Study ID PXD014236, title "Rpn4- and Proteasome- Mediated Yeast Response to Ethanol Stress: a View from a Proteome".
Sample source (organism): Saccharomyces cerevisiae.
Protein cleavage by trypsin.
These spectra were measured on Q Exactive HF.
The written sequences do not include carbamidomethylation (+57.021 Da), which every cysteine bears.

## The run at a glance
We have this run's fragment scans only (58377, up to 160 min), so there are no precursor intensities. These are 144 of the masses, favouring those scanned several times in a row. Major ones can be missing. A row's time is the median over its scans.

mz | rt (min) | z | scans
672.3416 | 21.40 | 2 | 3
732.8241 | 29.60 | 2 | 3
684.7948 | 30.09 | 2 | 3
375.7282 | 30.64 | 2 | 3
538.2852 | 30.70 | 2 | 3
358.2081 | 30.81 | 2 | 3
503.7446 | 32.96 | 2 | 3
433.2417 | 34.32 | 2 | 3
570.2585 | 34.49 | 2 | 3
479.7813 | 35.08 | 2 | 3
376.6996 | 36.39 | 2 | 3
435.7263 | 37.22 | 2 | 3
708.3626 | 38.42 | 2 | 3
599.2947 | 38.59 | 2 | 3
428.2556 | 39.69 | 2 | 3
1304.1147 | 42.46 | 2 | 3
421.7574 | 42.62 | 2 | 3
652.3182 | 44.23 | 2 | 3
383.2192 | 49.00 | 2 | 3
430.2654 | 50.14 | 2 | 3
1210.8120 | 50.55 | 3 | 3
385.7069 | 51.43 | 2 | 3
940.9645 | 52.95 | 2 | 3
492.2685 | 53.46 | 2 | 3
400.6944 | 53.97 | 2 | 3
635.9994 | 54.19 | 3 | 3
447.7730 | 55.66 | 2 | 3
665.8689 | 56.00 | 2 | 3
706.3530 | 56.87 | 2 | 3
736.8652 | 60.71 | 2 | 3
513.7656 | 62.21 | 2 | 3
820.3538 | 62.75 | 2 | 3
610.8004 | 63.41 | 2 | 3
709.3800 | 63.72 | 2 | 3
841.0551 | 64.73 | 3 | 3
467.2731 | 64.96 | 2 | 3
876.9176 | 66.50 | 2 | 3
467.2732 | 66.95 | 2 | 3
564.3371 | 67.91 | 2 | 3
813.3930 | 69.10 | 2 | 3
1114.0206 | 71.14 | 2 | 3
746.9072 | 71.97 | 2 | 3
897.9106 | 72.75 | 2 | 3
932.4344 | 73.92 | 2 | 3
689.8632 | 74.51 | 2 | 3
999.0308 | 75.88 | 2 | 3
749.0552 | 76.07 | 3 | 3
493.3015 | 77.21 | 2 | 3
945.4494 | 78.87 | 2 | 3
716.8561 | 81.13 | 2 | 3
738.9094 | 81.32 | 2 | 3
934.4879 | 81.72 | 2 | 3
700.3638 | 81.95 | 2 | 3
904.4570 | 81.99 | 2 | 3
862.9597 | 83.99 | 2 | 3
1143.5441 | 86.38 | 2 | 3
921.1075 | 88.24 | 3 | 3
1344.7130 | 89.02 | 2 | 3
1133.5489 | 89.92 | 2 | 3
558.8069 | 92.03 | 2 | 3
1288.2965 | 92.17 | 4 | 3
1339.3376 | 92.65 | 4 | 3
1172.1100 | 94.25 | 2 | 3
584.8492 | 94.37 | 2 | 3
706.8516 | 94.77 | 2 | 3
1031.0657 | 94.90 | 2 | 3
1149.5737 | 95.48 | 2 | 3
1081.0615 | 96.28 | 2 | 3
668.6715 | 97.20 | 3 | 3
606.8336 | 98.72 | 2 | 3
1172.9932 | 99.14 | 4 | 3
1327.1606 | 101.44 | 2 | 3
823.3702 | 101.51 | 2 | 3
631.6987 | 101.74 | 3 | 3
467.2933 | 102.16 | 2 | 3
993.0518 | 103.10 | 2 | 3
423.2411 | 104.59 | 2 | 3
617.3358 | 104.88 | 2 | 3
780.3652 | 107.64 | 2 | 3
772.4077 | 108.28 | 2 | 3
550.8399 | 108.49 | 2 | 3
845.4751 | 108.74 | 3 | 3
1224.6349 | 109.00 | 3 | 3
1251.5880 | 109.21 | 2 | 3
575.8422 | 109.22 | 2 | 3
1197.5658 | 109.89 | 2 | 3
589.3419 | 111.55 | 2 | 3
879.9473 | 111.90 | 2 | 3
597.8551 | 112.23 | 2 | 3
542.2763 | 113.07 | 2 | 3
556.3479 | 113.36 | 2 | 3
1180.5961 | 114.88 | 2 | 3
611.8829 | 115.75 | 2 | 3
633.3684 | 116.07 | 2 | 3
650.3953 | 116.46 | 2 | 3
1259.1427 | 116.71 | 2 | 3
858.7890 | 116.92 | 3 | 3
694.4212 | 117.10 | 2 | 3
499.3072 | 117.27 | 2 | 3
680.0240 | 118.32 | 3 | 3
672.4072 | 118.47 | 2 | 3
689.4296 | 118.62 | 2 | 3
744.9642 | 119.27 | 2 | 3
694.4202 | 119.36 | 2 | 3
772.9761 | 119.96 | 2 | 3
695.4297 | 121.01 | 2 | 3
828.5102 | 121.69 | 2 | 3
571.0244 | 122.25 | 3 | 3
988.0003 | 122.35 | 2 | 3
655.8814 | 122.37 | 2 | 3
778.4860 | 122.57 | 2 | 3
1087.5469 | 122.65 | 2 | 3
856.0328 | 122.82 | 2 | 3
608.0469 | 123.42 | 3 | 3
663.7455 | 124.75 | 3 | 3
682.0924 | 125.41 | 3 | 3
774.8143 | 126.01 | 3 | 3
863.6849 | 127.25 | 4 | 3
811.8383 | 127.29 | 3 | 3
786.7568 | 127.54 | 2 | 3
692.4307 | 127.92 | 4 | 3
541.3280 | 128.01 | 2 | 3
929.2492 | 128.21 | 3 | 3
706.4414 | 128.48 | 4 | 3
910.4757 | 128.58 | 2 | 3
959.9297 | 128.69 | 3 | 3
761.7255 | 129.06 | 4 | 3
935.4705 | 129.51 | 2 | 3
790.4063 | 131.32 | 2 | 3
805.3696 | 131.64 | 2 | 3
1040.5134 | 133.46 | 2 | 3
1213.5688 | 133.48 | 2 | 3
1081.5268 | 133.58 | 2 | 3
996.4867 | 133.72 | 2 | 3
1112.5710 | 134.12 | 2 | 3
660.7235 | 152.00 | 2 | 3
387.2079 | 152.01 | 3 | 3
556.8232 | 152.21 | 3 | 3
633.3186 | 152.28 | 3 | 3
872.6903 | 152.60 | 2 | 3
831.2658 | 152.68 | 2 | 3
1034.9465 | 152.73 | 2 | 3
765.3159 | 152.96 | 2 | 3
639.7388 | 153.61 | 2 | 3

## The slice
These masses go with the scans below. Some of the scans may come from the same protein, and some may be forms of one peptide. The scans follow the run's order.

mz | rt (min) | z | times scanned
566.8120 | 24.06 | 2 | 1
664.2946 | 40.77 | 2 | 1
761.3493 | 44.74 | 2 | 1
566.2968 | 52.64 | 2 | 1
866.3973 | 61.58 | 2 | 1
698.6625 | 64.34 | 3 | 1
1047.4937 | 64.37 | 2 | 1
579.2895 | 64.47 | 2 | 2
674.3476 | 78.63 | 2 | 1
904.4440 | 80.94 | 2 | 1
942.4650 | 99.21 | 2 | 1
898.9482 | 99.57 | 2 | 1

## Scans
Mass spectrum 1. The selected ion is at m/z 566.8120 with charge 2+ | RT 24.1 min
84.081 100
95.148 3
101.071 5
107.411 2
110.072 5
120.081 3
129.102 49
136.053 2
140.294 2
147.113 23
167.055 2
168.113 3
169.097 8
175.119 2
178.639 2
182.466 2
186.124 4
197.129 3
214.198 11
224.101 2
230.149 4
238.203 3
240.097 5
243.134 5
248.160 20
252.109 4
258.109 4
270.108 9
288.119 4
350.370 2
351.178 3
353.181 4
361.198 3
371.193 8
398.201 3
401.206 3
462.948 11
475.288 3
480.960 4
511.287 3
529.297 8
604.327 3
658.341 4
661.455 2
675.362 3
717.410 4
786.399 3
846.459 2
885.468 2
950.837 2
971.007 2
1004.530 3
Fragment assignments: 147.113 is y1+ +K; 248.160 is y2+ +T; 475.288 is y4+ +QV; 604.327 is y5+ +E; 717.410 is y6+ +I; 846.459 is y7+ +E; 1004.530 is y9+ +GT; 186.124 is b2+ +KG; 529.297 is b5+ +TEI; 658.341 is b6+ +E; 786.399 is b7+ +Q; 885.468 is b8+ +V; 129.102 is y1-H2O+; 230.149 is y2-H2O+; 168.113 is b2-H2O+; 169.097 is b2-NH3+; 398.201 is b4-H2O+; 511.287 is b5-H2O+; 270.108 is int. GTE-H2O; 288.119 is int. GTE; 353.181 is int. IEQ-H2O; 371.193 is int. IEQ; 401.206 is int. GTEI; 84.081 is Imm-K-NH3; 101.071 is Imm-Q
Peptide call: KGTEIEQVTK (secure, 99%)
From: Ankyrin repeat-containing protein YAR1 (YAR1, P46683)

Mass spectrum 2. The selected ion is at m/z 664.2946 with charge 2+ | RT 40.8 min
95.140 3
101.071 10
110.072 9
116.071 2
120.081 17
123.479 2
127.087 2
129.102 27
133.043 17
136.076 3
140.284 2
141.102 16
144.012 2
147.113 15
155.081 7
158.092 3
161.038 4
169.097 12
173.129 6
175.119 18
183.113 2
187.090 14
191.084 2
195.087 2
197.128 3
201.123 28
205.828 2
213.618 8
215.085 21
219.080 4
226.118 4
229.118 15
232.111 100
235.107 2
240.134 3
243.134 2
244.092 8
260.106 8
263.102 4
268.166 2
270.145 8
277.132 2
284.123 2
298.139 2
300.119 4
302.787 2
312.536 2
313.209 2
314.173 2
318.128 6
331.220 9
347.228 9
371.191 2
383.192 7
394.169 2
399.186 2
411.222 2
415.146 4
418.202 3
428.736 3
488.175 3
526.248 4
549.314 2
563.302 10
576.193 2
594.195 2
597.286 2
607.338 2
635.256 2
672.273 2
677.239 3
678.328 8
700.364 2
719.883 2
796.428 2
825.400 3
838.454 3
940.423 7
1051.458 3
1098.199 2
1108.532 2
Fragment assignments: 147.113 is y1+ +K; 347.228 is y3+ +TV; 563.302 is y5+ +SE; 678.328 is y6+ +D; 825.400 is y7+ +F; 940.423 is y8+ +D; 260.106 is b2+ +CV; 129.102 is y1-H2O+; 1051.458 is y9-NH3+; 133.043 is a1+; 232.111 is a2+; 300.119 is int. SET-H2O; 318.128 is int. SET; 101.071 is Imm-Q; 120.081 is Imm-F
Peptide call: CVQDFDSETVK (probable, 95%)
From: Reduced viability upon starvation protein 161 (RVS161, P25343)

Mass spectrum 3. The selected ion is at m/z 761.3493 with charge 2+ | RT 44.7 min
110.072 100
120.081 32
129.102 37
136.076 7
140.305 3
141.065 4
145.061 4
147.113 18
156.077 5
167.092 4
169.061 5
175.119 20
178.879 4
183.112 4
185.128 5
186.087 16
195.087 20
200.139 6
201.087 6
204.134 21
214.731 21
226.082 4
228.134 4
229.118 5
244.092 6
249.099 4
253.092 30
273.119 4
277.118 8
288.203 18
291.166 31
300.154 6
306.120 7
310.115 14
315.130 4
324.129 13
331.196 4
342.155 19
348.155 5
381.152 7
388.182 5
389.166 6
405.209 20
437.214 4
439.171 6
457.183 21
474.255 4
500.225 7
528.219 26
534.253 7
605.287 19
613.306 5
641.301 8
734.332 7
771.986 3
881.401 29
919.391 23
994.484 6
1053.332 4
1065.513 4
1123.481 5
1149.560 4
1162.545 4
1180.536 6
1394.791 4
Fragment assignments: 147.113 is y1+ +K; 204.134 is y2+ +G; 291.166 is y3+ +S; 405.209 is y4+ +N; 534.253 is y5+ +E; 605.287 is y6+ +A; 734.332 is y7+ +E; 881.401 is y8+ +F; 994.484 is y9+ +I; 1065.513 is y10+ +A; 1180.536 is y11+ +D; 342.155 is b3+ +FGH; 457.183 is b4+ +D; 528.219 is b5+ +A; 641.301 is b6+ +I; 129.102 is y1-H2O+; 388.182 is y4-NH3+; 1162.545 is y11-H2O+; 439.171 is b4-H2O+; 500.225 is a5+; 613.306 is a6+; 145.061 is int. SG; 167.092 is int. GH-CO; 185.128 is int. AI; 195.087 is int. GH; 201.087 is int. EA; 226.082 is int. EN-H2O; 244.092 is int. EN; 253.092 is int. HD; 277.118 is int. FE; 300.154 is int. DAI; 310.115 is int. GHD; 315.130 is int. AEN; 324.129 is int. HDA; 348.155 is int. FEA; 381.152 is int. GHDA; 437.214 is int. HDAI; 110.072 is Imm-H; 120.081 is Imm-F
Peptide call: FGHDAIFEAENSGK (secure, 99%)
From: Ankyrin repeat-containing protein YAR1 (YAR1, P46683)

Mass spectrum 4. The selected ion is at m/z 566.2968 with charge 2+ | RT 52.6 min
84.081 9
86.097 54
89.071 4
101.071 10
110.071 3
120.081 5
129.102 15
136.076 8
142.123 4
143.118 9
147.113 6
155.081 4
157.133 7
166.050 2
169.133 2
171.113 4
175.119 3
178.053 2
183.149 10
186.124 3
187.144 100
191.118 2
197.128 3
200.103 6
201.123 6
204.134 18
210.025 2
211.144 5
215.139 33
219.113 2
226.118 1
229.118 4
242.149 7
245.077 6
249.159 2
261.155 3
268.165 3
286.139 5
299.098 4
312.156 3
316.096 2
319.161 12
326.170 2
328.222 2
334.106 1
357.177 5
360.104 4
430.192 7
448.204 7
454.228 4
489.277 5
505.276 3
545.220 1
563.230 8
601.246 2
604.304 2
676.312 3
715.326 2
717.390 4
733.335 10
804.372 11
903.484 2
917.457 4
Fragment assignments: 147.113 is y1+ +K; 204.134 is y2+ +G; 319.161 is y3+ +D; 448.204 is y4+ +E; 563.230 is y5+ +D; 676.312 is y6+ +L; 733.335 is y7+ +G; 804.372 is y8+ +A; 917.457 is y9+ +I; 215.139 is b2+ +TI; 328.222 is b3+ +I; 129.102 is y1-H2O+; 186.124 is y2-H2O+; 430.192 is y4-H2O+; 545.220 is y5-H2O+; 715.326 is y7-H2O+; 197.128 is b2-H2O+; 187.144 is a2+; 143.118 is int. GL-CO; 171.113 is int. GL; 201.123 is int. LD-CO; 229.118 is int. LD; 242.149 is int. IAG; 245.077 is int. DE; 286.139 is int. GLD; 357.177 is int. AGLD; 360.104 is int. DED; 84.081 is Imm-K-NH3; 86.097 is Imm-L/I
Peptide call: TIIAGLDEDGK (secure, 99%)
From: Proteasome subunit beta type-6 (PRE7, P23724)

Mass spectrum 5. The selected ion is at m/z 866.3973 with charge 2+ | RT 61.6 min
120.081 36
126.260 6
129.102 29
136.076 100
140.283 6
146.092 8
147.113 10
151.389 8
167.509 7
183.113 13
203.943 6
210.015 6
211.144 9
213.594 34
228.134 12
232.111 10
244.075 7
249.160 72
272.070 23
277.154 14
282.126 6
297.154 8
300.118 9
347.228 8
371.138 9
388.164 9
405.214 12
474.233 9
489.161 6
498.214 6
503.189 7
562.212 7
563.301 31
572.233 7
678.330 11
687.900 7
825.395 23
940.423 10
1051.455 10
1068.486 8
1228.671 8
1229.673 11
Relative to scan 2, the neutral mass is about 404.21 Da heavier. Shared peaks include that scan's y1+, y3+, y5+, y6+, y7+ and y8+.
Fragment assignments: 147.113 is y1+ +K; 347.228 is y3+ +TV; 563.301 is y5+ +SE; 678.330 is y6+ +D; 825.395 is y7+ +F; 940.423 is y8+ +D; 1068.486 is y9+ +Q; 277.154 is b2+ +YL; 405.214 is b3+ +Q; 129.102 is y1-H2O+; 1051.455 is y9-NH3+; 249.160 is a2+; 228.134 is int. VQ; 388.164 is int. QCV; 503.189 is int. CVQD; 120.081 is Imm-F; 136.076 is Imm-Y
Peptide call: YLQCVQDFDSETVK (secure, 99%)
From: Reduced viability upon starvation protein 161 (RVS161, P25343)

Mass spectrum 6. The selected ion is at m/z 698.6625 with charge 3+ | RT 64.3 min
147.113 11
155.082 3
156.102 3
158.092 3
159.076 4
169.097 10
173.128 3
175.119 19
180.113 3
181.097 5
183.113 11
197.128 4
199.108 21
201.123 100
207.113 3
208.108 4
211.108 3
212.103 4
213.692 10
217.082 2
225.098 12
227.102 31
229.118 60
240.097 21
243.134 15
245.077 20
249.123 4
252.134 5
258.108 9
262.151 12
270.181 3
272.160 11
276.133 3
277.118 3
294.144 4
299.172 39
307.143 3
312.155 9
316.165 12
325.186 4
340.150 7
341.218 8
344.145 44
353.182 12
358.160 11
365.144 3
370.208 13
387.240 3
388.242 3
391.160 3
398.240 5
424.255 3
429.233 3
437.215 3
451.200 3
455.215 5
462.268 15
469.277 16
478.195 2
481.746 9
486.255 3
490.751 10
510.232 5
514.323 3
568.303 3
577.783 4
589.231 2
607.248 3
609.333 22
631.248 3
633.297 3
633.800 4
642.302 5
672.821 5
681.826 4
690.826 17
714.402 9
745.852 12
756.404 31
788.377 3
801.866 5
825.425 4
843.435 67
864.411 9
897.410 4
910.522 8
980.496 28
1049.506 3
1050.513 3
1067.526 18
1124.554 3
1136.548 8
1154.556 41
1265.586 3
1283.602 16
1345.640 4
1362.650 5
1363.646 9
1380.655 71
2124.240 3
Fragment assignments: 175.119 is y1+ +R; 262.151 is y2+ +S; 462.268 is y4+ +SI; 609.333 is y5+ +F; 756.404 is y6+ +F; 843.435 is y7+ +S; 980.496 is y8+ +H; 490.751 is y8++; 1067.526 is y9+ +S; 1154.556 is y10+ +S; 577.783 is y10++; 1283.602 is y11+ +E; 642.302 is y11++; 1380.655 is y12+ +P; 690.826 is y12++; 229.118 is b2+ +VE; 344.145 is b3+ +D; 158.092 is y1-NH3+; 825.425 is y7-H2O+; 481.746 is y8-H2O++; 1049.506 is y9-H2O+; 1136.548 is y10-H2O+; 1265.586 is y11-H2O+; 633.297 is y11-H2O++; 1362.650 is y12-H2O+; 681.826 is y12-H2O++; 745.852 is y13-H2O++; 211.108 is b2-H2O+; 201.123 is a2+; 199.108 is int. PE-CO; 217.082 is int. ES; 225.098 is int. SH; 227.102 is int. PE; 240.097 is int. EQ-H2O; 243.134 is int. IE; 245.077 is int. ED; 258.108 is int. EQ; 340.150 is int. EDI-H2O; 358.160 is int. EDI; 633.800 is y11-H2O++ M+1; 1050.513 is y9-H2O+ M+1
Peptide call: VEDIEQPESSHSFFSISR (secure, 99%)
From: Uncharacterized protein YBR053C (YBR053C, P38235)

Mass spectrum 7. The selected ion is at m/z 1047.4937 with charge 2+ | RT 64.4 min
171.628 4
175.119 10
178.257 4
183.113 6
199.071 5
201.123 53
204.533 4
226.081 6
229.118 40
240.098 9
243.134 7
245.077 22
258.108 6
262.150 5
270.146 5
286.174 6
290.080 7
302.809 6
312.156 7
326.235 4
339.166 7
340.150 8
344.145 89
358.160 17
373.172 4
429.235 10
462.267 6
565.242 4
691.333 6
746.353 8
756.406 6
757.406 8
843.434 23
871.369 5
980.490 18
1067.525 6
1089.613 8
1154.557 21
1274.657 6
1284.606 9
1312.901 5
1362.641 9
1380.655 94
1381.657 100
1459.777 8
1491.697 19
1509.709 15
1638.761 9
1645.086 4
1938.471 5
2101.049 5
The same neutral mass as scan 6, in a different charge state and at about the same time. The peaks in common include scan 6's y2+, y4+, y6+, y7+, y8+, y9+, y10+ and y12+.
Fragment assignments: 175.119 is y1+ +R; 262.150 is y2+ +S; 462.267 is y4+ +SI; 756.406 is y6+ +FF; 843.434 is y7+ +S; 980.490 is y8+ +H; 1067.525 is y9+ +S; 1154.557 is y10+ +S; 1380.655 is y12+ +PE; 229.118 is b2+ +VE; 344.145 is b3+ +D; 1362.641 is y12-H2O+; 1491.697 is y13-NH3+; 746.353 is y13-NH3++; 201.123 is a2+; 240.098 is int. EQ-H2O; 243.134 is int. IE; 245.077 is int. ED; 258.108 is int. EQ; 340.150 is int. EDI-H2O; 358.160 is int. EDI; 1381.657 is y12+ M+1
Peptide call: VEDIEQPESSHSFFSISR (secure, 99%)
From: Uncharacterized protein YBR053C (YBR053C, P38235)

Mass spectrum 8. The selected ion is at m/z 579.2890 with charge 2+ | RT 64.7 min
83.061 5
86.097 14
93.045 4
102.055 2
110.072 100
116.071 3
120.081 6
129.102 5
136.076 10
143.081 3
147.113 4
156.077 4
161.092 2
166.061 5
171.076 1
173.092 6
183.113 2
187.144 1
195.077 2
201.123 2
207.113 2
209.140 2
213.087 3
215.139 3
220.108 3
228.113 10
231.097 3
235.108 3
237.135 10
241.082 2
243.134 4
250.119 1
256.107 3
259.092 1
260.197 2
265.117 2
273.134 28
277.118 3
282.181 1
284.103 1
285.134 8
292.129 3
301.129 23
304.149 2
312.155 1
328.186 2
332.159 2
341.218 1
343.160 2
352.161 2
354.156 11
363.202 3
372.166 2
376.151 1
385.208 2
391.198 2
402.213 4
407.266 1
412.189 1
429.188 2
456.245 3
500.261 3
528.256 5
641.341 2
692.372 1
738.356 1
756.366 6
Fragment assignments: 147.113 is y1+ +K; 260.197 is y2+ +L; 407.266 is y3+ +F; 259.092 is b2+ +EE; 129.102 is y1-H2O+; 241.082 is b2-H2O+; 102.055 is a1+; 231.097 is a2+; 86.097 is Imm-L/I; 120.081 is Imm-F; 136.076 is Imm-Y
Peptide call: EEVETYFLK (probable, 90%)
From: Ankyrin repeat-containing protein YAR1 (YAR1, P46683)

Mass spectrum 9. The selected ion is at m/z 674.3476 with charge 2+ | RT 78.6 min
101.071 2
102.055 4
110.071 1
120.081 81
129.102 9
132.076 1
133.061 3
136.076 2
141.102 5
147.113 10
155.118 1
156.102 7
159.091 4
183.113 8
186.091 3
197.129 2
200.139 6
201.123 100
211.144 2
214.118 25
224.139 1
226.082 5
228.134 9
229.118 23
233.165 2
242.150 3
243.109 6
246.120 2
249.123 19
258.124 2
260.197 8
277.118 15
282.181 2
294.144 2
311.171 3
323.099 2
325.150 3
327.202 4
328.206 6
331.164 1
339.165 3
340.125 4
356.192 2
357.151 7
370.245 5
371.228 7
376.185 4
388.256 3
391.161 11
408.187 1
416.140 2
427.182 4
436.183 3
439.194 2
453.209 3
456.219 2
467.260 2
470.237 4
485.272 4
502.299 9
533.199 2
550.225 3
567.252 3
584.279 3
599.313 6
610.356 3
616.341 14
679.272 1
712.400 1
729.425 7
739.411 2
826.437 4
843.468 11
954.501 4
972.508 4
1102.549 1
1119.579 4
Fragment assignments: 147.113 is y1+ +K; 260.197 is y2+ +L; 388.256 is y3+ +Q; 502.299 is y4+ +N; 616.341 is y5+ +N; 729.425 is y6+ +L; 843.468 is y7+ +N; 972.508 is y8+ +E; 1119.579 is y9+ +F; 229.118 is b2+ +DI; 376.185 is b3+ +F; 129.102 is y1-H2O+; 370.245 is y3-H2O+; 371.228 is y3-NH3+; 485.272 is y4-NH3+; 599.313 is y5-NH3+; 712.400 is y6-NH3+; 826.437 is y7-NH3+; 954.501 is y8-H2O+; 1102.549 is y9-NH3+; 201.123 is a2+; 200.139 is int. NL-CO; 228.134 is int. NL; 242.150 is int. QL; 243.109 is int. NQ; 249.123 is int. FE-CO; 277.118 is int. FE; 356.192 is int. NQL; 357.151 is int. NNQ; 391.161 is int. FEN; 456.219 is int. NLNN; 470.237 is int. LNNQ; 101.071 is Imm-Q; 102.055 is Imm-E; 120.081 is Imm-F
Peptide call: DIFENLNNQLK (secure, 99%)
From: Reduced viability upon starvation protein 161 (RVS161, P25343)

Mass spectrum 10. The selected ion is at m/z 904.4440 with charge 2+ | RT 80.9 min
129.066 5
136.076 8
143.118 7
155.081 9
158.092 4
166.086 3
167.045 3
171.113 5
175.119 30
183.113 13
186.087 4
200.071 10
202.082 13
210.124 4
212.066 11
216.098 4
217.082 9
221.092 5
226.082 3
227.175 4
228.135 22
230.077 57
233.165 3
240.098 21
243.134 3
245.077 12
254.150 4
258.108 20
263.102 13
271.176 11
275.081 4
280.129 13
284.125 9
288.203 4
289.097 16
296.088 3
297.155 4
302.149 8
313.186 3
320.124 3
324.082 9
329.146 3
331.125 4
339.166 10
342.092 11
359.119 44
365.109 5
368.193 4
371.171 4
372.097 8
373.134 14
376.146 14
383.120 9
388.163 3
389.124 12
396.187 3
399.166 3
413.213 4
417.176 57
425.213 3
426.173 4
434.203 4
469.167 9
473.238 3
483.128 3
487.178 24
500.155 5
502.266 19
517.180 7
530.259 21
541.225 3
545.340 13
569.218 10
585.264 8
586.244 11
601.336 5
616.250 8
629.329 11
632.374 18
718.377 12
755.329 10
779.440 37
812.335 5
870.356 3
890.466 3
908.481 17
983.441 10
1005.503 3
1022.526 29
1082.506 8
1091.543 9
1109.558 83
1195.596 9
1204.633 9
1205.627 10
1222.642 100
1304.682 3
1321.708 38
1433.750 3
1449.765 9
Fragment assignments: 175.119 is y1+ +R; 288.203 is y2+ +L; 545.340 is y5+ +GSL; 632.374 is y6+ +S; 779.440 is y7+ +F; 908.481 is y8+ +E; 1022.526 is y9+ +N; 1109.558 is y10+ +S; 1222.642 is y11+ +L; 1321.708 is y12+ +V; 1449.765 is y13+ +Q; 230.077 is b2+ +ND; 359.119 is b3+ +E; 487.178 is b4+ +Q; 586.244 is b5+ +V; 158.092 is y1-NH3+; 271.176 is y2-NH3+; 890.466 is y8-H2O+; 1005.503 is y9-NH3+; 1091.543 is y10-H2O+; 1204.633 is y11-H2O+; 1304.682 is y12-NH3+; 212.066 is b2-H2O+; 342.092 is b3-NH3+; 469.167 is b4-H2O+; 569.218 is b5-NH3+; 202.082 is a2+; 331.125 is a3+; 217.082 is int. DE-CO; 227.175 is int. LL; 228.135 is int. QV; 240.098 is int. EQ-H2O; 245.077 is int. DE; 258.108 is int. EQ; 373.134 is int. DEQ; 1205.627 is y11-H2O+ M+1
Peptide call: NDEQVLSNEFSGSLLR (secure, 99%)
From: Glutathione synthetase GSH2 (GSH2, Q08220)

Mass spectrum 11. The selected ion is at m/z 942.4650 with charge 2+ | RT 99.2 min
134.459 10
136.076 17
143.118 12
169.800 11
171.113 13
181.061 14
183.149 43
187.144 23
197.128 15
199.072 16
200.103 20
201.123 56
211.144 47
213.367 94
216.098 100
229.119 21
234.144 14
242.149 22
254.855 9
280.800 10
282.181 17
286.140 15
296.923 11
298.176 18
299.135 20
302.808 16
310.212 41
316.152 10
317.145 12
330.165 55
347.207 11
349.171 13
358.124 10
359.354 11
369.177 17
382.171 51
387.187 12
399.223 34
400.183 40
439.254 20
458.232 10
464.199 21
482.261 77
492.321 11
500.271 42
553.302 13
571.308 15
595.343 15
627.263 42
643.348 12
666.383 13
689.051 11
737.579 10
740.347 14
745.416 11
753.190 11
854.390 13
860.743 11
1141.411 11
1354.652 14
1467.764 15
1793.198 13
Fragment assignments: 234.144 is y2+ +SK; 349.171 is y3+ +D; 464.199 is y4+ +D; 627.263 is y5+ +Y; 740.347 is y6+ +L; 854.390 is y7+ +N; 216.098 is b2+ +SQ; 317.145 is b3+ +T; 199.072 is b2-NH3+; 299.135 is b3-H2O+; 400.183 is b4-H2O+; 136.076 is Imm-Y
Peptide call: SQTTIAEVISNLYDDSK (secure, 99%)
From: Reduced viability upon starvation protein 161 (RVS161, P25343)

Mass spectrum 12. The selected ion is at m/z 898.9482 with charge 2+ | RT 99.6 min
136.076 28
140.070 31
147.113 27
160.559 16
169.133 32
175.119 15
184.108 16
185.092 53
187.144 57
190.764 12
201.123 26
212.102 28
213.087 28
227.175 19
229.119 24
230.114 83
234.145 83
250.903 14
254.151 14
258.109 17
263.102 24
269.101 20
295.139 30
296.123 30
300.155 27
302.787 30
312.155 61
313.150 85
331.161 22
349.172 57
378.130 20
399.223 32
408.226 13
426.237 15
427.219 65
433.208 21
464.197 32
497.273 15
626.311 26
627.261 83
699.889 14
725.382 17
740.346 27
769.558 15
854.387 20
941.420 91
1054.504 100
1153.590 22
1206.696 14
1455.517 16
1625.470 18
Against scan 11, the neutral mass is about 87.03 Da lighter. Shared peaks include scan 11's y2+, y3+, y4+, y5+, y6+ and y7+. Shifted by that mass: scan 11's b3+ to 230.114 (b2+ here).
Fragment assignments: 147.113 is y1+ +K; 234.145 is y2+ +S; 349.172 is y3+ +D; 464.197 is y4+ +D; 627.261 is y5+ +Y; 740.346 is y6+ +L; 854.387 is y7+ +N; 941.420 is y8+ +S; 1054.504 is y9+ +I; 230.114 is b2+ +QT; 331.161 is b3+ +T; 212.102 is b2-H2O+; 213.087 is b2-NH3+; 313.150 is b3-H2O+; 426.237 is b4-H2O+; 427.219 is b4-NH3+; 497.273 is b5-H2O+; 626.311 is b6-H2O+; 725.382 is b7-H2O+; 201.123 is int. IS; 229.119 is int. EV; 300.155 is int. AEV; 136.076 is Imm-Y
Peptide call: QTTIAEVISNLYDDSK (secure, 99%)
From: Reduced viability upon starvation protein 161 (RVS161, P25343)

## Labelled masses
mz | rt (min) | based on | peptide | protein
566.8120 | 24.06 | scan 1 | KGTEIEQVTK | YAR1
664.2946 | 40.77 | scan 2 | CVQDFDSETVK | RVS161
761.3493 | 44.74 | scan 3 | FGHDAIFEAENSGK | YAR1
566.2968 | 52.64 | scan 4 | TIIAGLDEDGK | PRE7
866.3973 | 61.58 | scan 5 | YLQCVQDFDSETVK | RVS161
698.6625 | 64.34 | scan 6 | VEDIEQPESSHSFFSISR | YBR053C
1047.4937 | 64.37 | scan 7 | VEDIEQPESSHSFFSISR | YBR053C
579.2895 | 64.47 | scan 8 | EEVETYFLK | YAR1
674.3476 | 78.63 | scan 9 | DIFENLNNQLK | RVS161
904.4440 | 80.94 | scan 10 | NDEQVLSNEFSGSLLR | GSH2
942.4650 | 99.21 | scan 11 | SQTTIAEVISNLYDDSK | RVS161
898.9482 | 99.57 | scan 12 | QTTIAEVISNLYDDSK | RVS161

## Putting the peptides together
- Scans 1, 3 and 8: 3 peptides of Ankyrin repeat-containing protein YAR1 (YAR1, P46683). These scans cover residues 126-148 and 173-182 of its 200 residues.
- Scans 2, 5, 9, 11 and 12: 5 peptides of Reduced viability upon starvation protein 161 (RVS161, P25343). These scans cover residues 64-80, 93-106 and 177-187 of its 265 residues.